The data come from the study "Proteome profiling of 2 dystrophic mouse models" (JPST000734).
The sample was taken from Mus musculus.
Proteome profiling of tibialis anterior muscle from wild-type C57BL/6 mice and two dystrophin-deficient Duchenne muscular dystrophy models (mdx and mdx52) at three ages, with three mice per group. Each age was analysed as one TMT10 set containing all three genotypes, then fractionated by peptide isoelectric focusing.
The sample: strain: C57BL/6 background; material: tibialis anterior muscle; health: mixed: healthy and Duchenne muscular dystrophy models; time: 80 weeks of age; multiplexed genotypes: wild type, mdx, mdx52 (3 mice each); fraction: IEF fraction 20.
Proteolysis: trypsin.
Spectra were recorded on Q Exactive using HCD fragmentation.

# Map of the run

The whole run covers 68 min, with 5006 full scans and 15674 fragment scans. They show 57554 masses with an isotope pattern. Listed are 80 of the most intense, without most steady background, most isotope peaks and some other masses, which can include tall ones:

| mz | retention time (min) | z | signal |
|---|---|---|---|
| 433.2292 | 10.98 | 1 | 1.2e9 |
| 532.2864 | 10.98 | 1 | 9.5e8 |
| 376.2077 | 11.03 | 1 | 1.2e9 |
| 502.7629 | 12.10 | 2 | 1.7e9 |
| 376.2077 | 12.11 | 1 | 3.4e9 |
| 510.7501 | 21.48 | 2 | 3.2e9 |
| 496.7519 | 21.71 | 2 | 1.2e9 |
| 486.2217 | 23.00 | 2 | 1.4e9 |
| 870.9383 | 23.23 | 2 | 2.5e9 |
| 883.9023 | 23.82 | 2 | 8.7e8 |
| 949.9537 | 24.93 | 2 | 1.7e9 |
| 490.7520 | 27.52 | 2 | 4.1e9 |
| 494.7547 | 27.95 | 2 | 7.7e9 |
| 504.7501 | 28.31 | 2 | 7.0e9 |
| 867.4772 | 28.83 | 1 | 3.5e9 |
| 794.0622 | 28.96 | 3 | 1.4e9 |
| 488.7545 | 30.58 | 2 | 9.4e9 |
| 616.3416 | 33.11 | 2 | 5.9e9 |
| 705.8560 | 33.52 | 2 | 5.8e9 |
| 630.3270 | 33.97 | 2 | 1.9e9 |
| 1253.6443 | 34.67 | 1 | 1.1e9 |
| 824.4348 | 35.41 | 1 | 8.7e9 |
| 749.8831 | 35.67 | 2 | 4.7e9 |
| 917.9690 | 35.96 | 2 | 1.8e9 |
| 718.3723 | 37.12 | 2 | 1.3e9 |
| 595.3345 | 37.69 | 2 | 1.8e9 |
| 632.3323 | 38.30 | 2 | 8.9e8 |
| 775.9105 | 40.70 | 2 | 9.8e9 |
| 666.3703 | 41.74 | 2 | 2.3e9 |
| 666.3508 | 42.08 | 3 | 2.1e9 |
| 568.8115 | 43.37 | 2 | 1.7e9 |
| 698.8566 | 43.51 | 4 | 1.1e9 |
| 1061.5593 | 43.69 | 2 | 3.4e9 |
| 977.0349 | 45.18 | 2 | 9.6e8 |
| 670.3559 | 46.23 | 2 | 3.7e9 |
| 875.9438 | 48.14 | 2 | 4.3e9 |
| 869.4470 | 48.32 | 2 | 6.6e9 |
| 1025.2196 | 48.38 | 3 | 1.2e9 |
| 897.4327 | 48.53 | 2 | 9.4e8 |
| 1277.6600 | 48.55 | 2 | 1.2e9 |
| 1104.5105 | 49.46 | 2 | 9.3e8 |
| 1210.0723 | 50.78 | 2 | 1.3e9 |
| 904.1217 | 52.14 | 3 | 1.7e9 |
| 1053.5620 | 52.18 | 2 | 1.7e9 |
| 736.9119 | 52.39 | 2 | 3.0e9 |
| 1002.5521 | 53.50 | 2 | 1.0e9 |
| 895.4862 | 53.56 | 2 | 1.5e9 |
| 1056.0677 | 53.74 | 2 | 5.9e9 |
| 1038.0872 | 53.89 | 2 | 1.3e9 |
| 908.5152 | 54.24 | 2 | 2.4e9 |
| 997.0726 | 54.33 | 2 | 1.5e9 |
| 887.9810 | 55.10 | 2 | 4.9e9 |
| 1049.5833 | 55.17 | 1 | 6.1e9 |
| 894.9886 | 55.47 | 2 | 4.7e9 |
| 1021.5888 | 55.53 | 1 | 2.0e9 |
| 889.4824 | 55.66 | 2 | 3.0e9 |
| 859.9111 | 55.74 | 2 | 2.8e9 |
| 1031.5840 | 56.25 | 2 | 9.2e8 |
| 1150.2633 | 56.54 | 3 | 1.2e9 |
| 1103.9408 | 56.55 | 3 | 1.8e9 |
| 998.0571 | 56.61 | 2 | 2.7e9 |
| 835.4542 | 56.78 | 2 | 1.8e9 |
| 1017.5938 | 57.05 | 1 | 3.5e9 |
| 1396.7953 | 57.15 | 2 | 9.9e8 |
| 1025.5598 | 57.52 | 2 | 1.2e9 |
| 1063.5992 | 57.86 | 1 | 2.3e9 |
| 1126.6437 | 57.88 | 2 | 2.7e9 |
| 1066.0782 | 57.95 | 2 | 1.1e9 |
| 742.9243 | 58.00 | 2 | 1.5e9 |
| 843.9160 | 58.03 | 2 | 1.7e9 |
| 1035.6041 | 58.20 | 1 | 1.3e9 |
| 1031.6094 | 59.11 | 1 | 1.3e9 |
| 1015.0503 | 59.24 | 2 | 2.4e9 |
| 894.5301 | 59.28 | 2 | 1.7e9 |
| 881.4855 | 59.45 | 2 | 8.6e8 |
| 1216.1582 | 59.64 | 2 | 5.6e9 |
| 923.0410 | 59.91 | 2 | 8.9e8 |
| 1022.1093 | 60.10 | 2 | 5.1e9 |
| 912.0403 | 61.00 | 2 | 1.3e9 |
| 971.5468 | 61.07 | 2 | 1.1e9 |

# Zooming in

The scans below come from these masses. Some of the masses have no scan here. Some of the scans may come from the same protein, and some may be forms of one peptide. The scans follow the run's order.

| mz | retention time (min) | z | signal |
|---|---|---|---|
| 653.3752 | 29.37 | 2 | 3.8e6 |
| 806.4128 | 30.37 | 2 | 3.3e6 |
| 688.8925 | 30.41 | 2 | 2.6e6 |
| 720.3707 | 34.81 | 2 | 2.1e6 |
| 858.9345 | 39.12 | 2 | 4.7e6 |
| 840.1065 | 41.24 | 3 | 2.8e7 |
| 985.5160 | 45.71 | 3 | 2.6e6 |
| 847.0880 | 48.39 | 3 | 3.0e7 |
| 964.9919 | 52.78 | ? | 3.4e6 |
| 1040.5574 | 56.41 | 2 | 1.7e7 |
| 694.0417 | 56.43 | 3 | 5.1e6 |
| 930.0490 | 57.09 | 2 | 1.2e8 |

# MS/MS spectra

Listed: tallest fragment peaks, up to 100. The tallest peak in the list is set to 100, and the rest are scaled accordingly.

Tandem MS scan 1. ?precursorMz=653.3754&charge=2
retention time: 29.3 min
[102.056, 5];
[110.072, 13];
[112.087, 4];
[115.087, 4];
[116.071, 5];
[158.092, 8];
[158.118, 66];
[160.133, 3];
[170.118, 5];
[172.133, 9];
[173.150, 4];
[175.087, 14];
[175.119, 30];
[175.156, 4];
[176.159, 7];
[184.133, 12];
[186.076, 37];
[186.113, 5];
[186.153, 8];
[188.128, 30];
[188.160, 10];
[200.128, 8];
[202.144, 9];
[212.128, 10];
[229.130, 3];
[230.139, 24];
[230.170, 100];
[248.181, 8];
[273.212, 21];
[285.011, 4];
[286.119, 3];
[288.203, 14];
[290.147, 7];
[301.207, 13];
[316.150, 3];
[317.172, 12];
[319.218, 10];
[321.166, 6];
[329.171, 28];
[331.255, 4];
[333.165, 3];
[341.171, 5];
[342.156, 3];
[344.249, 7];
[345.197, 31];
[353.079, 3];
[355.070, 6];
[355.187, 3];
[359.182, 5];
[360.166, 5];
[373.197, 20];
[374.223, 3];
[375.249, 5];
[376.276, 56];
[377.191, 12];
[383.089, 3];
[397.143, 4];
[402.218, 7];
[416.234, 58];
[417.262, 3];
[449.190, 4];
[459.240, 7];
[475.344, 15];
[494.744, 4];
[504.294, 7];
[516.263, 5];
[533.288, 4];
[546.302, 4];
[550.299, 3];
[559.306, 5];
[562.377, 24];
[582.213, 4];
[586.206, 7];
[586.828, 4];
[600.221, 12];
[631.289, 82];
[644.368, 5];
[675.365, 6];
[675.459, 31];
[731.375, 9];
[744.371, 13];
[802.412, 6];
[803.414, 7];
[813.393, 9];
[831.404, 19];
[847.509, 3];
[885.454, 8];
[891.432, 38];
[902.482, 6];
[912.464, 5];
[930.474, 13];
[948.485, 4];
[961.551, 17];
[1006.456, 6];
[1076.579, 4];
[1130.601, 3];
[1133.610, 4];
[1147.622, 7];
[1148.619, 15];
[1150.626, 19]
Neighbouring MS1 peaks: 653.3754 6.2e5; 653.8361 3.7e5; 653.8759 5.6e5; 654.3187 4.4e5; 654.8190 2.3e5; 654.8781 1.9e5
Interpreted peaks: 376.276 y1 +K[TMT6plex]; 475.344 y2 +V; 562.377 y3 +S; 675.459 y4 +I; 847.509 y6 +GD; 961.551 y8 +GG; 345.197 b1 +[TMT6plex]-D; 402.218 b2 +G; 459.240 b3 +G; 516.263 b4 +G; 631.289 b5 +D; 744.371 b6 +I; 831.404 b7 +S; 930.474 b8 +V; 813.393 b7-H2O; 912.464 b8-H2O; 374.223 a2; 803.414 a7; 902.482 a8; 644.368 parent-H2O++; 316.150 int(DIS); 230.170 whole tag
Proposed peptide: [TMT6plex]-DGGGDISVK[TMT6plex]
Reliability: firm, 99%
Protein: Troponin C, skeletal muscle (Tnnc2, P20801)

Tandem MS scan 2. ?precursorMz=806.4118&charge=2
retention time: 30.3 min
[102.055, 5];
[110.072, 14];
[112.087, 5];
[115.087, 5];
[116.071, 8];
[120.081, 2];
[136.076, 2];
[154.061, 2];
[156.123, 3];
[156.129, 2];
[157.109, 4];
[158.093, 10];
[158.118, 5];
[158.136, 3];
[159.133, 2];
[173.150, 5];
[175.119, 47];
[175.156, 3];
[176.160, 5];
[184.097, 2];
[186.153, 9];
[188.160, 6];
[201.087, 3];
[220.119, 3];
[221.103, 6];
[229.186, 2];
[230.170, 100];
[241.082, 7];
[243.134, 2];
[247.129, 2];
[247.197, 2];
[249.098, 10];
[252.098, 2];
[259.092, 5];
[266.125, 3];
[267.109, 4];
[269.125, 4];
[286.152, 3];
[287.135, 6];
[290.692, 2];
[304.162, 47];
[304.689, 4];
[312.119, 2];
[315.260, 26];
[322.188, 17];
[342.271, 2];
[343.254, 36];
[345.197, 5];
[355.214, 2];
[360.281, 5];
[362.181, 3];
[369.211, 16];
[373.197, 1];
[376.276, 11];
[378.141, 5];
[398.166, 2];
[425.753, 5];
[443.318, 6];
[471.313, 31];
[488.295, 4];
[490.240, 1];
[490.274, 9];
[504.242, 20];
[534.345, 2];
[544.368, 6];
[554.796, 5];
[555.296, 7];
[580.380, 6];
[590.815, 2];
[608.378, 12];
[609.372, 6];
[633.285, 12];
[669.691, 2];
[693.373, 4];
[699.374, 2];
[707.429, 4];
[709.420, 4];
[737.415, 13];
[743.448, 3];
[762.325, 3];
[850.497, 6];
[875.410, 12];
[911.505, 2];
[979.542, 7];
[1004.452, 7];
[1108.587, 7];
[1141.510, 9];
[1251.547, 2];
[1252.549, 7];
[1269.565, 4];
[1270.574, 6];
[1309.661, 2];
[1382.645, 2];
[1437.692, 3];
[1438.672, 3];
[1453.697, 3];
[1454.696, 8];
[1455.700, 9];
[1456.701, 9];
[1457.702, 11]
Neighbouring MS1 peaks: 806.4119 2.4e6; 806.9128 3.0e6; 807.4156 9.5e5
Interpreted peaks: 175.119 y1 +R; 304.162 y2 +E; 504.242 y4 +AE; 633.285 y5 +E; 762.325 y6 +E; 875.410 y7 +L; 1004.452 y8 +E; 1141.510 y9 +H; 1269.565 y10 +Q; 343.254 b1 +[TMT6plex]-I; 471.313 b2 +Q; 608.378 b3 +H; 737.415 b4 +E; 850.497 b5 +L; 425.753 b5++; 979.542 b6 +E; 490.274 b6++; 1108.587 b7 +E; 554.796 b7++; 157.109 y1-H2O; 158.093 y1-NH3; 286.152 y2-H2O; 287.135 y2-NH3; 1252.549 y10-NH3; 315.260 a1; 443.318 a2; 580.380 a3; 709.420 a4; 201.087 int(EA); 241.082 int(EE-H2O); 243.134 int(EL); 249.098 int(HE-H2O); 259.092 int(EE); 266.125 int(QH); 267.109 int(HE); 102.055 E immonium; 110.072 H immonium; 112.087 R-NH3 immonium; 230.170 whole tag; 555.296 b7++ 13C
Proposed peptide: [TMT6plex]-IQHELEEAEER
Reliability: tentative, 50%
Lower-ranked matches: [TMT6plex]-LQHELEEAEER (tentative, 50%)
Leucine and isoleucine cannot be told apart here.
Protein: Myosin-4 (Myh4, Q5SX39) (or a close relative)

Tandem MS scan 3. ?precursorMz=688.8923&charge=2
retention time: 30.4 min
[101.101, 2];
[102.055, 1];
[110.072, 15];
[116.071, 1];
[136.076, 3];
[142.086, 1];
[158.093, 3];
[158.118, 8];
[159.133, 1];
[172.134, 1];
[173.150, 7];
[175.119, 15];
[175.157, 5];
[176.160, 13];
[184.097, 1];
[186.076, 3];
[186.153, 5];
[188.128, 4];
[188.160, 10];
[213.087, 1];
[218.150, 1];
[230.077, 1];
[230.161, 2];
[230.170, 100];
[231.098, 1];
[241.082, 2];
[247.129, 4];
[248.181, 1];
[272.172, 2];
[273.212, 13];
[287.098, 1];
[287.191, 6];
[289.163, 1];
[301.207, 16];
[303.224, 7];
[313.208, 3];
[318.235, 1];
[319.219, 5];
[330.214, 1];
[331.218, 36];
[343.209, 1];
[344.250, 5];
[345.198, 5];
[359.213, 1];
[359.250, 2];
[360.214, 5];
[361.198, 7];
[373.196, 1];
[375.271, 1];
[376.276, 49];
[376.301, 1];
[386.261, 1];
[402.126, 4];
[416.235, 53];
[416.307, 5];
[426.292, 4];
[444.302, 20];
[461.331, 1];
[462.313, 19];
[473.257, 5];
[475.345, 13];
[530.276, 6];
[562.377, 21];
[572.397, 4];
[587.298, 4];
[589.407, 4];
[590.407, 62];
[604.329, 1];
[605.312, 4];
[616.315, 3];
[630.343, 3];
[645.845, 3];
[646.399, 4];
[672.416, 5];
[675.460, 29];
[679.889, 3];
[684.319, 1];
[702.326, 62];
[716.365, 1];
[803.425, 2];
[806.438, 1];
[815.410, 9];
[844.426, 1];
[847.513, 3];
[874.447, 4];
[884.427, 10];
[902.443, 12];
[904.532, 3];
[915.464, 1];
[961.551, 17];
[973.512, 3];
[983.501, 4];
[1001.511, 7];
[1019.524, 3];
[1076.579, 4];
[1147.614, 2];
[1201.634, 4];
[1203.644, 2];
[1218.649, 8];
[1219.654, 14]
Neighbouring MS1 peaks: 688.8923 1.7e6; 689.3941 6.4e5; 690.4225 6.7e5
Compared with scan 1, this peptide measures about 71.03 Da heavier. Recurring here: that scan's y1, y2, y3, y4, y6 and y8. Shifted by that mass: that scan's b1 to 416.235 (b2 here), b2 to 473.257 (b3 here), b3 to 530.276 (b4 here), b4 to 587.298 (b5 here), b5 to 702.326 (b6 here).
Interpreted peaks: 376.276 y1 +K[TMT6plex]; 475.345 y2 +V; 562.377 y3 +S; 675.460 y4 +I; 847.513 y6 +GD; 904.532 y7 +G; 961.551 y8 +G; 1076.579 y9 +D; 301.207 b1 +[TMT6plex]-A; 416.235 b2 +D; 473.257 b3 +G; 530.276 b4 +G; 587.298 b5 +G; 702.326 b6 +D; 815.410 b7 +I; 902.443 b8 +S; 1001.511 b9 +V; 359.250 y1-NH3; 684.319 b6-H2O; 884.427 b8-H2O; 983.501 b9-H2O; 273.212 a1; 874.447 a8; 973.512 a9; 679.889 parent-H2O++; 230.077 int(DGG); 287.098 int(DGGG); 230.170 whole tag
Proposed peptide: [TMT6plex]-ADGGGDISVK[TMT6plex]
Reliability: firm, 99%
Protein: Troponin C, skeletal muscle (Tnnc2, P20801)

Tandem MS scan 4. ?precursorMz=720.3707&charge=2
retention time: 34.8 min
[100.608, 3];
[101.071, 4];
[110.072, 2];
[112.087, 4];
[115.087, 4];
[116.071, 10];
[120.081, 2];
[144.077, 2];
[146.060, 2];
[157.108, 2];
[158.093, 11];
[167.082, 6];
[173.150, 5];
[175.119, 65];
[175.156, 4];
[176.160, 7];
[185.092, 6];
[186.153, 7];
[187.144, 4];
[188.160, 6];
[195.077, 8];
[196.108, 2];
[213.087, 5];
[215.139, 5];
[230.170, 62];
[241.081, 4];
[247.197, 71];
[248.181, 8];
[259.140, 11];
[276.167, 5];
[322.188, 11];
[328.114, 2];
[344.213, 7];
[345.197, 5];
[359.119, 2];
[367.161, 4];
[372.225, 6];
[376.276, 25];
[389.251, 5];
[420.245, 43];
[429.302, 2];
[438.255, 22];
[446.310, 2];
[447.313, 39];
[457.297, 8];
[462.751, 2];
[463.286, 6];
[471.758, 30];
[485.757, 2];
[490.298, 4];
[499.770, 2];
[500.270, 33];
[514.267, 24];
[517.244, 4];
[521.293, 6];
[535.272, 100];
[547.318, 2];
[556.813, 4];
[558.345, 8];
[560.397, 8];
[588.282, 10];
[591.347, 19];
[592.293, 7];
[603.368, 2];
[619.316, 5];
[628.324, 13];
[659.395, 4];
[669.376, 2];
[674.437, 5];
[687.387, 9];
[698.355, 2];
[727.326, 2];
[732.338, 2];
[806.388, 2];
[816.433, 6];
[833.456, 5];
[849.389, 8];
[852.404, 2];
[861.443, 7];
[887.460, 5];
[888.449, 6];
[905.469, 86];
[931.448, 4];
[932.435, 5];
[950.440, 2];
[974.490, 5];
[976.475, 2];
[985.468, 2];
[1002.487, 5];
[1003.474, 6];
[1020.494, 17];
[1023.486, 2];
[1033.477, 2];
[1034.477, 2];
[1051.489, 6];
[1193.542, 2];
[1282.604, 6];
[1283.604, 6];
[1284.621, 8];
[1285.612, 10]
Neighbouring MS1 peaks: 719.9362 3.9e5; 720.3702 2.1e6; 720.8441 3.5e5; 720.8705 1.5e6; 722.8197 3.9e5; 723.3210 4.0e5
Interpreted peaks: 175.119 y1 +R; 276.167 y2 +T; 389.251 y3 +L; 490.298 y4 +T; 591.347 y5 +T; 345.197 b1 +[TMT6plex]-D; 849.389 b5; 950.440 b6 +T; 1051.489 b7 +T; 157.108 y1-H2O; 158.093 y1-NH3; 259.140 y2-NH3; 372.225 y3-NH3; 1033.477 b7-H2O; 1023.486 a7; 112.087 R-NH3 immonium; 230.170 whole tag; 1034.477 b7-H2O 13C
Proposed peptide: [TMT6plex]-DVEEM[Oxidation]TTLTR
Reliability: tentative, 50%
Protein: Versican core protein (Vcan, Q62059), if the peptide is right

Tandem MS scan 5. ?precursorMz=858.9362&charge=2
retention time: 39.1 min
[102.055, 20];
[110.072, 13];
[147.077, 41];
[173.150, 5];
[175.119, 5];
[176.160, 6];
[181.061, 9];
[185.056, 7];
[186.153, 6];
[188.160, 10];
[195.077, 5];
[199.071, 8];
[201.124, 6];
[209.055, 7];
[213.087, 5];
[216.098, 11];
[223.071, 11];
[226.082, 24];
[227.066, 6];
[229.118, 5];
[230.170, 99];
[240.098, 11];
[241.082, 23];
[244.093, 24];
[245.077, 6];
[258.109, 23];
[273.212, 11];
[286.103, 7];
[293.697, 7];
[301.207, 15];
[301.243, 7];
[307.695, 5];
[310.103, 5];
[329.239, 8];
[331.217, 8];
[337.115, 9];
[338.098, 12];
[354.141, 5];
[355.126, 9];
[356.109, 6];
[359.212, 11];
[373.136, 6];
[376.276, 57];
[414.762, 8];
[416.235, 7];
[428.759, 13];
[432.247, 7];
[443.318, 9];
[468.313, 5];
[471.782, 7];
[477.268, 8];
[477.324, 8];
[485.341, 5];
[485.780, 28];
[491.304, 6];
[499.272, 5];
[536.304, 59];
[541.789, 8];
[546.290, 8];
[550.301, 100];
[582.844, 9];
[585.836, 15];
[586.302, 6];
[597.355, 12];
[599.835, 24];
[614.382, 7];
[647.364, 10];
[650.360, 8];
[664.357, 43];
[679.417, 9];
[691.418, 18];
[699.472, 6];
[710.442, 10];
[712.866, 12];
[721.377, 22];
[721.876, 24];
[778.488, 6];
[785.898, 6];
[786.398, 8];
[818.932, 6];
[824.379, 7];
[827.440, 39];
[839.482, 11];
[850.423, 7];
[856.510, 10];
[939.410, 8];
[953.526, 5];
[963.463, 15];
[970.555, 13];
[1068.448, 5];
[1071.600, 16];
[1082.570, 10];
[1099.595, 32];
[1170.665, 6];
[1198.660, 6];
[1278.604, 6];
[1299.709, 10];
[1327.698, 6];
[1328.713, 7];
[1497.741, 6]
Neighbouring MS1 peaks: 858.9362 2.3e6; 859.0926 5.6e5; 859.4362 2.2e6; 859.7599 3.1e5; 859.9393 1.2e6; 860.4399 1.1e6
Interpreted peaks: 147.077 y1 +Q; 329.239 b1 +[TMT6plex]-V; 485.341 b2 +R; 614.382 b3 +E; 856.510 b5 +LE; 970.555 b6 +N; 485.780 b6++; 1099.595 b7 +E; 550.301 b7++; 1198.660 b8 +V; 599.835 b8++; 1327.698 b9 +E; 664.357 b9++; 721.377 b10++ +N; 785.898 b11++ +E; 258.109 y2-H2O; 373.136 y3-NH3; 468.313 b2-NH3; 597.355 b3-NH3; 710.442 b4-NH3; 839.482 b5-NH3; 953.526 b6-NH3; 477.268 b6-NH3++; 1082.570 b7-NH3; 541.789 b7-NH3++; 712.866 b10-NH3++; 301.243 a1; 1071.600 a7; 1170.665 a8; 1299.709 a9; 850.423 parent-NH3++; 102.055 E immonium; 230.170 whole tag; 721.876 b10++ 13C; 786.398 b11++ 13C; 1328.713 b9 13C
Proposed peptide: [TMT6plex]-VRELENEVENEQ
Reliability: firm, 99%
Protein: Myosin-4 (Myh4, Q5SX39)

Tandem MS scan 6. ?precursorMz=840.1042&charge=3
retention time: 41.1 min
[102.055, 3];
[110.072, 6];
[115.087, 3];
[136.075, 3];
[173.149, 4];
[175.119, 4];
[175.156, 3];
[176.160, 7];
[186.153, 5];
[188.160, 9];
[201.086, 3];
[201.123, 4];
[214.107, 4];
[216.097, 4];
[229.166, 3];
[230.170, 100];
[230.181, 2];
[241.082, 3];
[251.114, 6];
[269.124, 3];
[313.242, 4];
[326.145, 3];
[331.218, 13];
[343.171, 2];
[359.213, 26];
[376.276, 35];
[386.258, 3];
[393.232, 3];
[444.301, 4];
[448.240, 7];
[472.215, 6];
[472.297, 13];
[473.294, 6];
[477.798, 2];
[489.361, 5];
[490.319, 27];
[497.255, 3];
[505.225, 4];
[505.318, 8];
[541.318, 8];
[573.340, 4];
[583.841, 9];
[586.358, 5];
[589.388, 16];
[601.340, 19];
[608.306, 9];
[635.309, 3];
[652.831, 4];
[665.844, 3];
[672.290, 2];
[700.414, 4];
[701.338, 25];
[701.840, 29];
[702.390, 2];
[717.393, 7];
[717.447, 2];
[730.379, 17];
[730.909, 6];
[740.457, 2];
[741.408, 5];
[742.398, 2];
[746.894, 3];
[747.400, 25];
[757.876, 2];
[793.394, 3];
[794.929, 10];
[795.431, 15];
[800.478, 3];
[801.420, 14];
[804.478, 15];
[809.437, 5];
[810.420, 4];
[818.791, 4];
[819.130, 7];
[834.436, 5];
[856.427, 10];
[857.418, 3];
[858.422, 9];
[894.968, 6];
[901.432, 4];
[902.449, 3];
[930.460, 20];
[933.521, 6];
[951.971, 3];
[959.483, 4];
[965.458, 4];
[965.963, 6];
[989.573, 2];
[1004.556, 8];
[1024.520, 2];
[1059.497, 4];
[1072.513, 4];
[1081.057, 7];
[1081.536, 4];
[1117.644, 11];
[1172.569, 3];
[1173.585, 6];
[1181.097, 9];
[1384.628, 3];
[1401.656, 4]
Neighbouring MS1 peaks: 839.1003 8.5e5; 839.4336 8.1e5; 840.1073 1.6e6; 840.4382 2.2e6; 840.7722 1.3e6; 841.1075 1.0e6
Interpreted peaks: 376.276 y1 +K[TMT6plex]; 490.319 y2 +N; 589.388 y3 +V; 717.447 y4 +Q; 804.478 y5 +S; 933.521 y6 +E; 1004.556 y7 +A; 1117.644 y8 +I; 794.929 y12++; 894.968 y14++ +AE; 959.483 y15++ +E; 359.213 b1 +[TMT6plex]-E; 472.297 b2 +L; 601.340 b3 +E; 730.379 b4 +E; 801.420 b5 +A; 930.460 b6 +E; 1059.497 b7 +E; 608.306 b8++ +R; 1401.656 b10 +AD; 701.338 b10++; 757.876 b11++ +I; 793.394 b12++ +A; 901.432 b14++ +ES; 965.458 b15++ +Q; 473.294 y2-NH3; 700.414 y4-NH3; 635.309 b9-NH3++; 331.218 a1; 444.301 a2; 573.340 a3; 702.390 a4; 834.436 parent-NH3+++; 201.086 int(EA); 216.097 int(SQ); 343.171 int(RAD); 472.215 int(ERAD); 102.055 E immonium; 230.170 whole tag; 701.840 b10++ 13C; 795.431 y12++ 13C; 965.963 b15++ 13C
Proposed peptide: [TMT6plex]-ELEEAEERADIAESQVNK[TMT6plex]
Reliability: firm, 99%
Protein: Myosin-4 (Myh4, Q5SX39) (or a close relative)

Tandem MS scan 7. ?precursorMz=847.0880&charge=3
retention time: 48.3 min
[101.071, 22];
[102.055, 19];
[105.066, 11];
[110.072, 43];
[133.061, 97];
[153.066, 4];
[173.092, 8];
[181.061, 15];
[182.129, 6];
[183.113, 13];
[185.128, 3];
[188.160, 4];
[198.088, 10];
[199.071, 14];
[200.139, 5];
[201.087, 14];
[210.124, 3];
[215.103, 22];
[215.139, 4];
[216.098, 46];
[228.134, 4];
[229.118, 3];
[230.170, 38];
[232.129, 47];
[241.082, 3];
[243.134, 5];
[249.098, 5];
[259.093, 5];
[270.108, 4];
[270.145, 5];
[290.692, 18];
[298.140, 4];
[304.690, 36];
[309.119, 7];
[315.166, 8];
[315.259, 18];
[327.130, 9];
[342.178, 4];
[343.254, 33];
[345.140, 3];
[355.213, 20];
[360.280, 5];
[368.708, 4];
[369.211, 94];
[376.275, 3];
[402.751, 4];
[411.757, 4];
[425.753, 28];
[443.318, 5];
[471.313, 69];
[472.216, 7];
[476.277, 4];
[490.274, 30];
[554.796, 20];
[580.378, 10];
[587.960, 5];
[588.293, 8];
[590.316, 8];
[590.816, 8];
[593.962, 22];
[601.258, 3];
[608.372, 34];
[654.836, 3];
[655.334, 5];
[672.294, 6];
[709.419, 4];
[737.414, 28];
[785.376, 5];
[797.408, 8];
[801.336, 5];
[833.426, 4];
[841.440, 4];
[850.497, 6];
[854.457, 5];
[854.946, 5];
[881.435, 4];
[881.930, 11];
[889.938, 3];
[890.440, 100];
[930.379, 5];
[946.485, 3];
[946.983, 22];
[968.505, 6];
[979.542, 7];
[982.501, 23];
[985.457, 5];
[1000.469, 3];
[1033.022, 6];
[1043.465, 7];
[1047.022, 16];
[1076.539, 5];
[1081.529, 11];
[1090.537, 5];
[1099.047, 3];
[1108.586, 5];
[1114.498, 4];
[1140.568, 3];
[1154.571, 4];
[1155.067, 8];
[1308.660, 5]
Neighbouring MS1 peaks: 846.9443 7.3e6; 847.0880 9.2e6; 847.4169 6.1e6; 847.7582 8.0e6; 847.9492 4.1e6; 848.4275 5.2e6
Interpreted peaks: 133.061 y1 +N; 232.129 y2 +V; 343.254 b1 +[TMT6plex]-I; 471.313 b2 +Q; 608.372 b3 +H; 304.690 b3++; 737.414 b4 +E; 369.211 b4++; 850.497 b5 +L; 425.753 b5++; 979.542 b6 +E; 490.274 b6++; 1108.586 b7 +E; 554.796 b7++; 590.316 b8++ +A; 1308.660 b9 +E; 654.836 b9++; 797.408 b11++ +ER; 890.440 b13++ +AD; 946.983 b14++ +I; 982.501 b15++ +A; 1047.022 b16++ +E; 1090.537 b17++ +S; 1154.571 b18++ +Q; 215.103 y2-NH3; 342.178 y3-H2O; 881.435 b13-H2O++; 881.930 b13-NH3++; 1081.529 b17-H2O++; 315.259 a1; 443.318 a2; 580.378 a3; 709.419 a4; 173.092 int(EA-CO); 185.128 int(IA); 198.088 int(SQ-H2O); 200.139 int(QV-CO); 201.087 int(EA); 215.139 int(EL-CO); 216.098 int(SQ); 228.134 int(QV); 229.118 int(DI); 241.082 int(EE-H2O); 243.134 int(EL); 259.093 int(EE); 315.166 int(SQV); 327.130 int(ESQ-H2O); 345.140 int(ESQ); 472.216 int(ERAD); 101.071 Q immonium; 102.055 E immonium; 110.072 H immonium; 230.170 whole tag; 590.816 b8++ 13C; 655.334 b9++ 13C; 1155.067 b18++ 13C
Proposed peptide: [TMT6plex]-IQHELEEAEERADIAESQVN
Reliability: tentative, 50%
Lower-ranked matches: [TMT6plex]-LQHELEEAEERADIAESQVN (tentative, 50%)
Leucine and isoleucine cannot be told apart here.
Protein: Myosin-4 (Myh4, Q5SX39) (or a close relative)

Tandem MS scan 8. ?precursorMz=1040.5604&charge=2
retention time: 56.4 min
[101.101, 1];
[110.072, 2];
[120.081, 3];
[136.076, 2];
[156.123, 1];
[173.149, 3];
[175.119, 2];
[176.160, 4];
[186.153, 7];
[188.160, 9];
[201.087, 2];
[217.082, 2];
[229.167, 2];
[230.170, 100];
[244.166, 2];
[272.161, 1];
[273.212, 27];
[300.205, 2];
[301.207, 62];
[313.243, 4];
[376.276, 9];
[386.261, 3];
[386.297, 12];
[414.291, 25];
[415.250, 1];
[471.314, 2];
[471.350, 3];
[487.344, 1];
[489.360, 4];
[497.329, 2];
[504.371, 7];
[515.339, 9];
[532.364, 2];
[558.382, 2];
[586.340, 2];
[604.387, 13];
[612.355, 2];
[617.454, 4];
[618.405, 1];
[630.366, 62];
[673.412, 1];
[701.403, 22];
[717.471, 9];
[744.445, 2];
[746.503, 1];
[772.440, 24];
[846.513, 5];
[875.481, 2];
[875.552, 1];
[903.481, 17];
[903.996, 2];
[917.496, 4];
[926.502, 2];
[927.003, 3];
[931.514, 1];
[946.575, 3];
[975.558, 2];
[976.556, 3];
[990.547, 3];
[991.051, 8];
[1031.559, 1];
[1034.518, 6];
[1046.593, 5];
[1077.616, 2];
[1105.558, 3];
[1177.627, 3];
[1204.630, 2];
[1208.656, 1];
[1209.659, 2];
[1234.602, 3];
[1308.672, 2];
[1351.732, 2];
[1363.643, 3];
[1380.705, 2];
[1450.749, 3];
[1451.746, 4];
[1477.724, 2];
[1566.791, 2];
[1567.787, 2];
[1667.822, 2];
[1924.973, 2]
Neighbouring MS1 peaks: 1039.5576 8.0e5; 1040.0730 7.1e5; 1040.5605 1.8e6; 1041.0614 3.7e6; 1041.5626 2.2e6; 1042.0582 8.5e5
Interpreted peaks: 376.276 y1 +K[TMT6plex]; 604.387 y2 +K[Succinyl]; 717.471 y3 +L; 846.513 y4 +E; 975.558 y5 +E; 1046.593 y6 +A; 1177.627 y7 +M; 1308.672 y8 +M; 1450.749 y10 +AA; 301.207 b1 +[TMT6plex]-A; 414.291 b2 +I; 515.339 b3 +T; 630.366 b4 +D; 701.403 b5 +A; 772.440 b6 +A; 903.481 b7 +M; 1034.518 b8 +M; 1105.558 b9 +A; 1234.602 b10 +E; 1363.643 b11 +E; 497.329 b3-H2O; 612.355 b4-H2O; 273.212 a1; 386.297 a2; 487.344 a3; 673.412 a5; 744.445 a6; 875.481 a7; 1031.559 parent-H2O++; 201.087 int(AE); 217.082 int(TD); 230.170 whole tag; 976.556 y5 13C; 1451.746 y10 13C
Proposed peptide: [TMT6plex]-AITDAAMMAEELK[Succinyl]K[TMT6plex]
Reliability: good, 85%
Protein: Myosin-4 (Myh4, Q5SX39) (or a close relative)

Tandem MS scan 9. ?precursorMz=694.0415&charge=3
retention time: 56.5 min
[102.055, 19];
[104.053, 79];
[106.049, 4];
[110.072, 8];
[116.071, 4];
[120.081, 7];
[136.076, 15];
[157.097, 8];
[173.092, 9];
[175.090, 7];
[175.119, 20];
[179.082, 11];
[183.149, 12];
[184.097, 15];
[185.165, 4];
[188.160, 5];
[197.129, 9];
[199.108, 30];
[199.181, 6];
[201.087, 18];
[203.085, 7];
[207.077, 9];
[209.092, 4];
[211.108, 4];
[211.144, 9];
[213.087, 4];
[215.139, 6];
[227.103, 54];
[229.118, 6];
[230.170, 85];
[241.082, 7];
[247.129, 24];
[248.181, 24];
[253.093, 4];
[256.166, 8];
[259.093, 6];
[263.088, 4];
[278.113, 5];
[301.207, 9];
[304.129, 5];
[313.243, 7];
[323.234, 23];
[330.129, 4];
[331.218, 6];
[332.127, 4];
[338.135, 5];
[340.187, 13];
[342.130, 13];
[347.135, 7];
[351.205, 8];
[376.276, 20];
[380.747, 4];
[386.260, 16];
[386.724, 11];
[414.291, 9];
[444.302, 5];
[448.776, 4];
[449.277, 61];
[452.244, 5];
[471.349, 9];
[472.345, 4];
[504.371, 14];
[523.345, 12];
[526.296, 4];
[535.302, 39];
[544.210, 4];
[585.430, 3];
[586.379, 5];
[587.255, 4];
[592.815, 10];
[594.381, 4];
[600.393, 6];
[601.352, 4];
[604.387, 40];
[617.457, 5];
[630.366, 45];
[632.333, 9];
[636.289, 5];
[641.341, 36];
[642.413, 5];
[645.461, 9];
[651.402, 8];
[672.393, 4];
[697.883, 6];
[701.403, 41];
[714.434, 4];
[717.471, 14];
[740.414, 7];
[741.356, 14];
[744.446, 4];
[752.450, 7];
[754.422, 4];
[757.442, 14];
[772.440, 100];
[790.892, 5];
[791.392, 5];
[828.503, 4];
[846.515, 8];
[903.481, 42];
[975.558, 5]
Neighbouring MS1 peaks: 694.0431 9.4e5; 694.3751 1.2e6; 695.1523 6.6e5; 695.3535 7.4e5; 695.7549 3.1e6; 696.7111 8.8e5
The same neutral mass as scan 8, at another charge and at about the same time. Recurring here: that scan's b5, b6, b7, y1, y2, y3, y4 and y5.
Interpreted peaks: 376.276 y1 +K[TMT6plex]; 604.387 y2 +K[Succinyl]; 717.471 y3 +L; 846.515 y4 +E; 975.558 y5 +E; 301.207 b1 +[TMT6plex]-A; 414.291 b2 +I; 630.366 b4 +TD; 701.403 b5 +A; 772.440 b6 +A; 903.481 b7 +M; 586.379 y2-H2O; 828.503 y4-H2O; 754.422 b6-H2O; 744.446 a6; 330.129 int(AEE); 332.127 int(MAE); 102.055 E immonium; 104.053 M immonium; 230.170 whole tag
Proposed peptide: [TMT6plex]-AITDAAMMAEELK[Succinyl]K[TMT6plex]
Reliability: good, 90%
Protein: Myosin-4 (Myh4, Q5SX39) (or a close relative)

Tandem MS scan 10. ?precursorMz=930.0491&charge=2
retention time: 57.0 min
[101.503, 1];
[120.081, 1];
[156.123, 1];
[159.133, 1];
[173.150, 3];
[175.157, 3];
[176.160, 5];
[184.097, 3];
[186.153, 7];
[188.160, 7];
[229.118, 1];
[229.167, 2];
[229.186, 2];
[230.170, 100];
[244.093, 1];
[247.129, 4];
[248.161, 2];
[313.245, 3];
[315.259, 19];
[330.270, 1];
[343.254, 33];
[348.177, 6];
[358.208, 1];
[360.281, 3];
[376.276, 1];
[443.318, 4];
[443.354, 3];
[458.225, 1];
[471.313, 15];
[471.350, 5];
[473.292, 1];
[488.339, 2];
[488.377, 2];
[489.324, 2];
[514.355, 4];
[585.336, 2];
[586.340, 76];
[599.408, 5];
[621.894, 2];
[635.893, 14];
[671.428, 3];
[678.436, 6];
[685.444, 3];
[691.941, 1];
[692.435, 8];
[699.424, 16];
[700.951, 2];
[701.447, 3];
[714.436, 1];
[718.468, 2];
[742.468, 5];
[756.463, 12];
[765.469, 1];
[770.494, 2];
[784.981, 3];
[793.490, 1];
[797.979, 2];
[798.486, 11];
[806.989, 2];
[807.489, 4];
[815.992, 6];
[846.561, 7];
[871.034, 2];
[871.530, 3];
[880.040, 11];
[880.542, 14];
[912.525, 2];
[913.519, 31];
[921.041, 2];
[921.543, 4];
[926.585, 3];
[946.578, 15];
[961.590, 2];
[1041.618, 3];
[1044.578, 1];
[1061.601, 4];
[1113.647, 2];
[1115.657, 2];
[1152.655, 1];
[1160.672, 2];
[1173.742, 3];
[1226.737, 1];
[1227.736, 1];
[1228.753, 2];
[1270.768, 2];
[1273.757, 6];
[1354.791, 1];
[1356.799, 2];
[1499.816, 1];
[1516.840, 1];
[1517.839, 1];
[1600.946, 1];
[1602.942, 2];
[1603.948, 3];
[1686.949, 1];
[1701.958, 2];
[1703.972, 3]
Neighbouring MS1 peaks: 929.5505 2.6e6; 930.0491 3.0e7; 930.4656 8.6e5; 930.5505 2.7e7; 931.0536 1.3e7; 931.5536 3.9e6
Interpreted peaks: 376.276 y1 +K[TMT6plex]; 718.468 y4 +LQT; 946.578 y5 +K[Succinyl]; 1061.601 y6 +D; 1160.672 y7 +V; 1273.757 y8 +L; 1516.840 y10 +QD; 343.254 b1 +[TMT6plex]-L; 471.313 b2 +Q; 586.340 b3 +D; 699.424 b4 +L; 798.486 b5 +V; 913.519 b6 +D; 1044.578 y6-NH3; 1499.816 y10-NH3; 315.259 a1; 443.318 a2; 671.428 a4; 770.494 a5; 921.041 parent-H2O++; 921.543 parent-NH3++; 229.118 int(DL); 244.093 int(QD); 230.170 whole tag; 1517.839 y10 13C
Proposed peptide: [TMT6plex]-LQDLVDK[Succinyl]LQTK[TMT6plex]
Reliability: good, 90%
Protein: Myosin-4 (Myh4, Q5SX39)

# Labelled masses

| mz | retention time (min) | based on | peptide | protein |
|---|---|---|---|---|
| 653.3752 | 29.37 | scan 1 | [TMT6plex]-DGGGDISVK[TMT6plex] | Tnnc2 |
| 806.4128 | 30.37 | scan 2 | [TMT6plex]-IQHELEEAEER (I or L uncertain) | Myh4 (or a close relative) |
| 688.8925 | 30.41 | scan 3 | [TMT6plex]-ADGGGDISVK[TMT6plex] | Tnnc2 |
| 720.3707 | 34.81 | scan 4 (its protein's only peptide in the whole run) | [TMT6plex]-DVEEM[Oxidation]TTLTR (uncertain) | Vcan, if the peptide is right (rests on one peptide) |
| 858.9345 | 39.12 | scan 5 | [TMT6plex]-VRELENEVENEQ | Myh4 |
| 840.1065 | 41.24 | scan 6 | [TMT6plex]-ELEEAEERADIAESQVNK[TMT6plex] | Myh4 (or a close relative) |
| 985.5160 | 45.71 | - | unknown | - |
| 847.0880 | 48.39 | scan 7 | [TMT6plex]-IQHELEEAEERADIAESQVN (I or L uncertain) | Myh4 (or a close relative) |
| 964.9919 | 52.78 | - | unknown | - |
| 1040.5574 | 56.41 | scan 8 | [TMT6plex]-AITDAAMMAEELK[Succinyl]K[TMT6plex] | Myh4 (or a close relative) |
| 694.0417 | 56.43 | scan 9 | [TMT6plex]-AITDAAMMAEELK[Succinyl]K[TMT6plex] | Myh4 (or a close relative) |
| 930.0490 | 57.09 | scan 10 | [TMT6plex]-LQDLVDK[Succinyl]LQTK[TMT6plex] | Myh4 |

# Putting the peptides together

- Scans 1 and 3: 2 peptides of Troponin C, skeletal muscle (Tnnc2, P20801). These scans cover residues 29-38 of its 160 residues.
- Scans 2, 5, 6, 7, 8, 9 and 10: 6 peptides of Myosin-4 (Myh4, Q5SX39). These scans cover residues 1762-1775, 1823-1834, 1868-1878 and 1903-1923 of its 1939 residues. 4 of the peptides could also come from a close relative.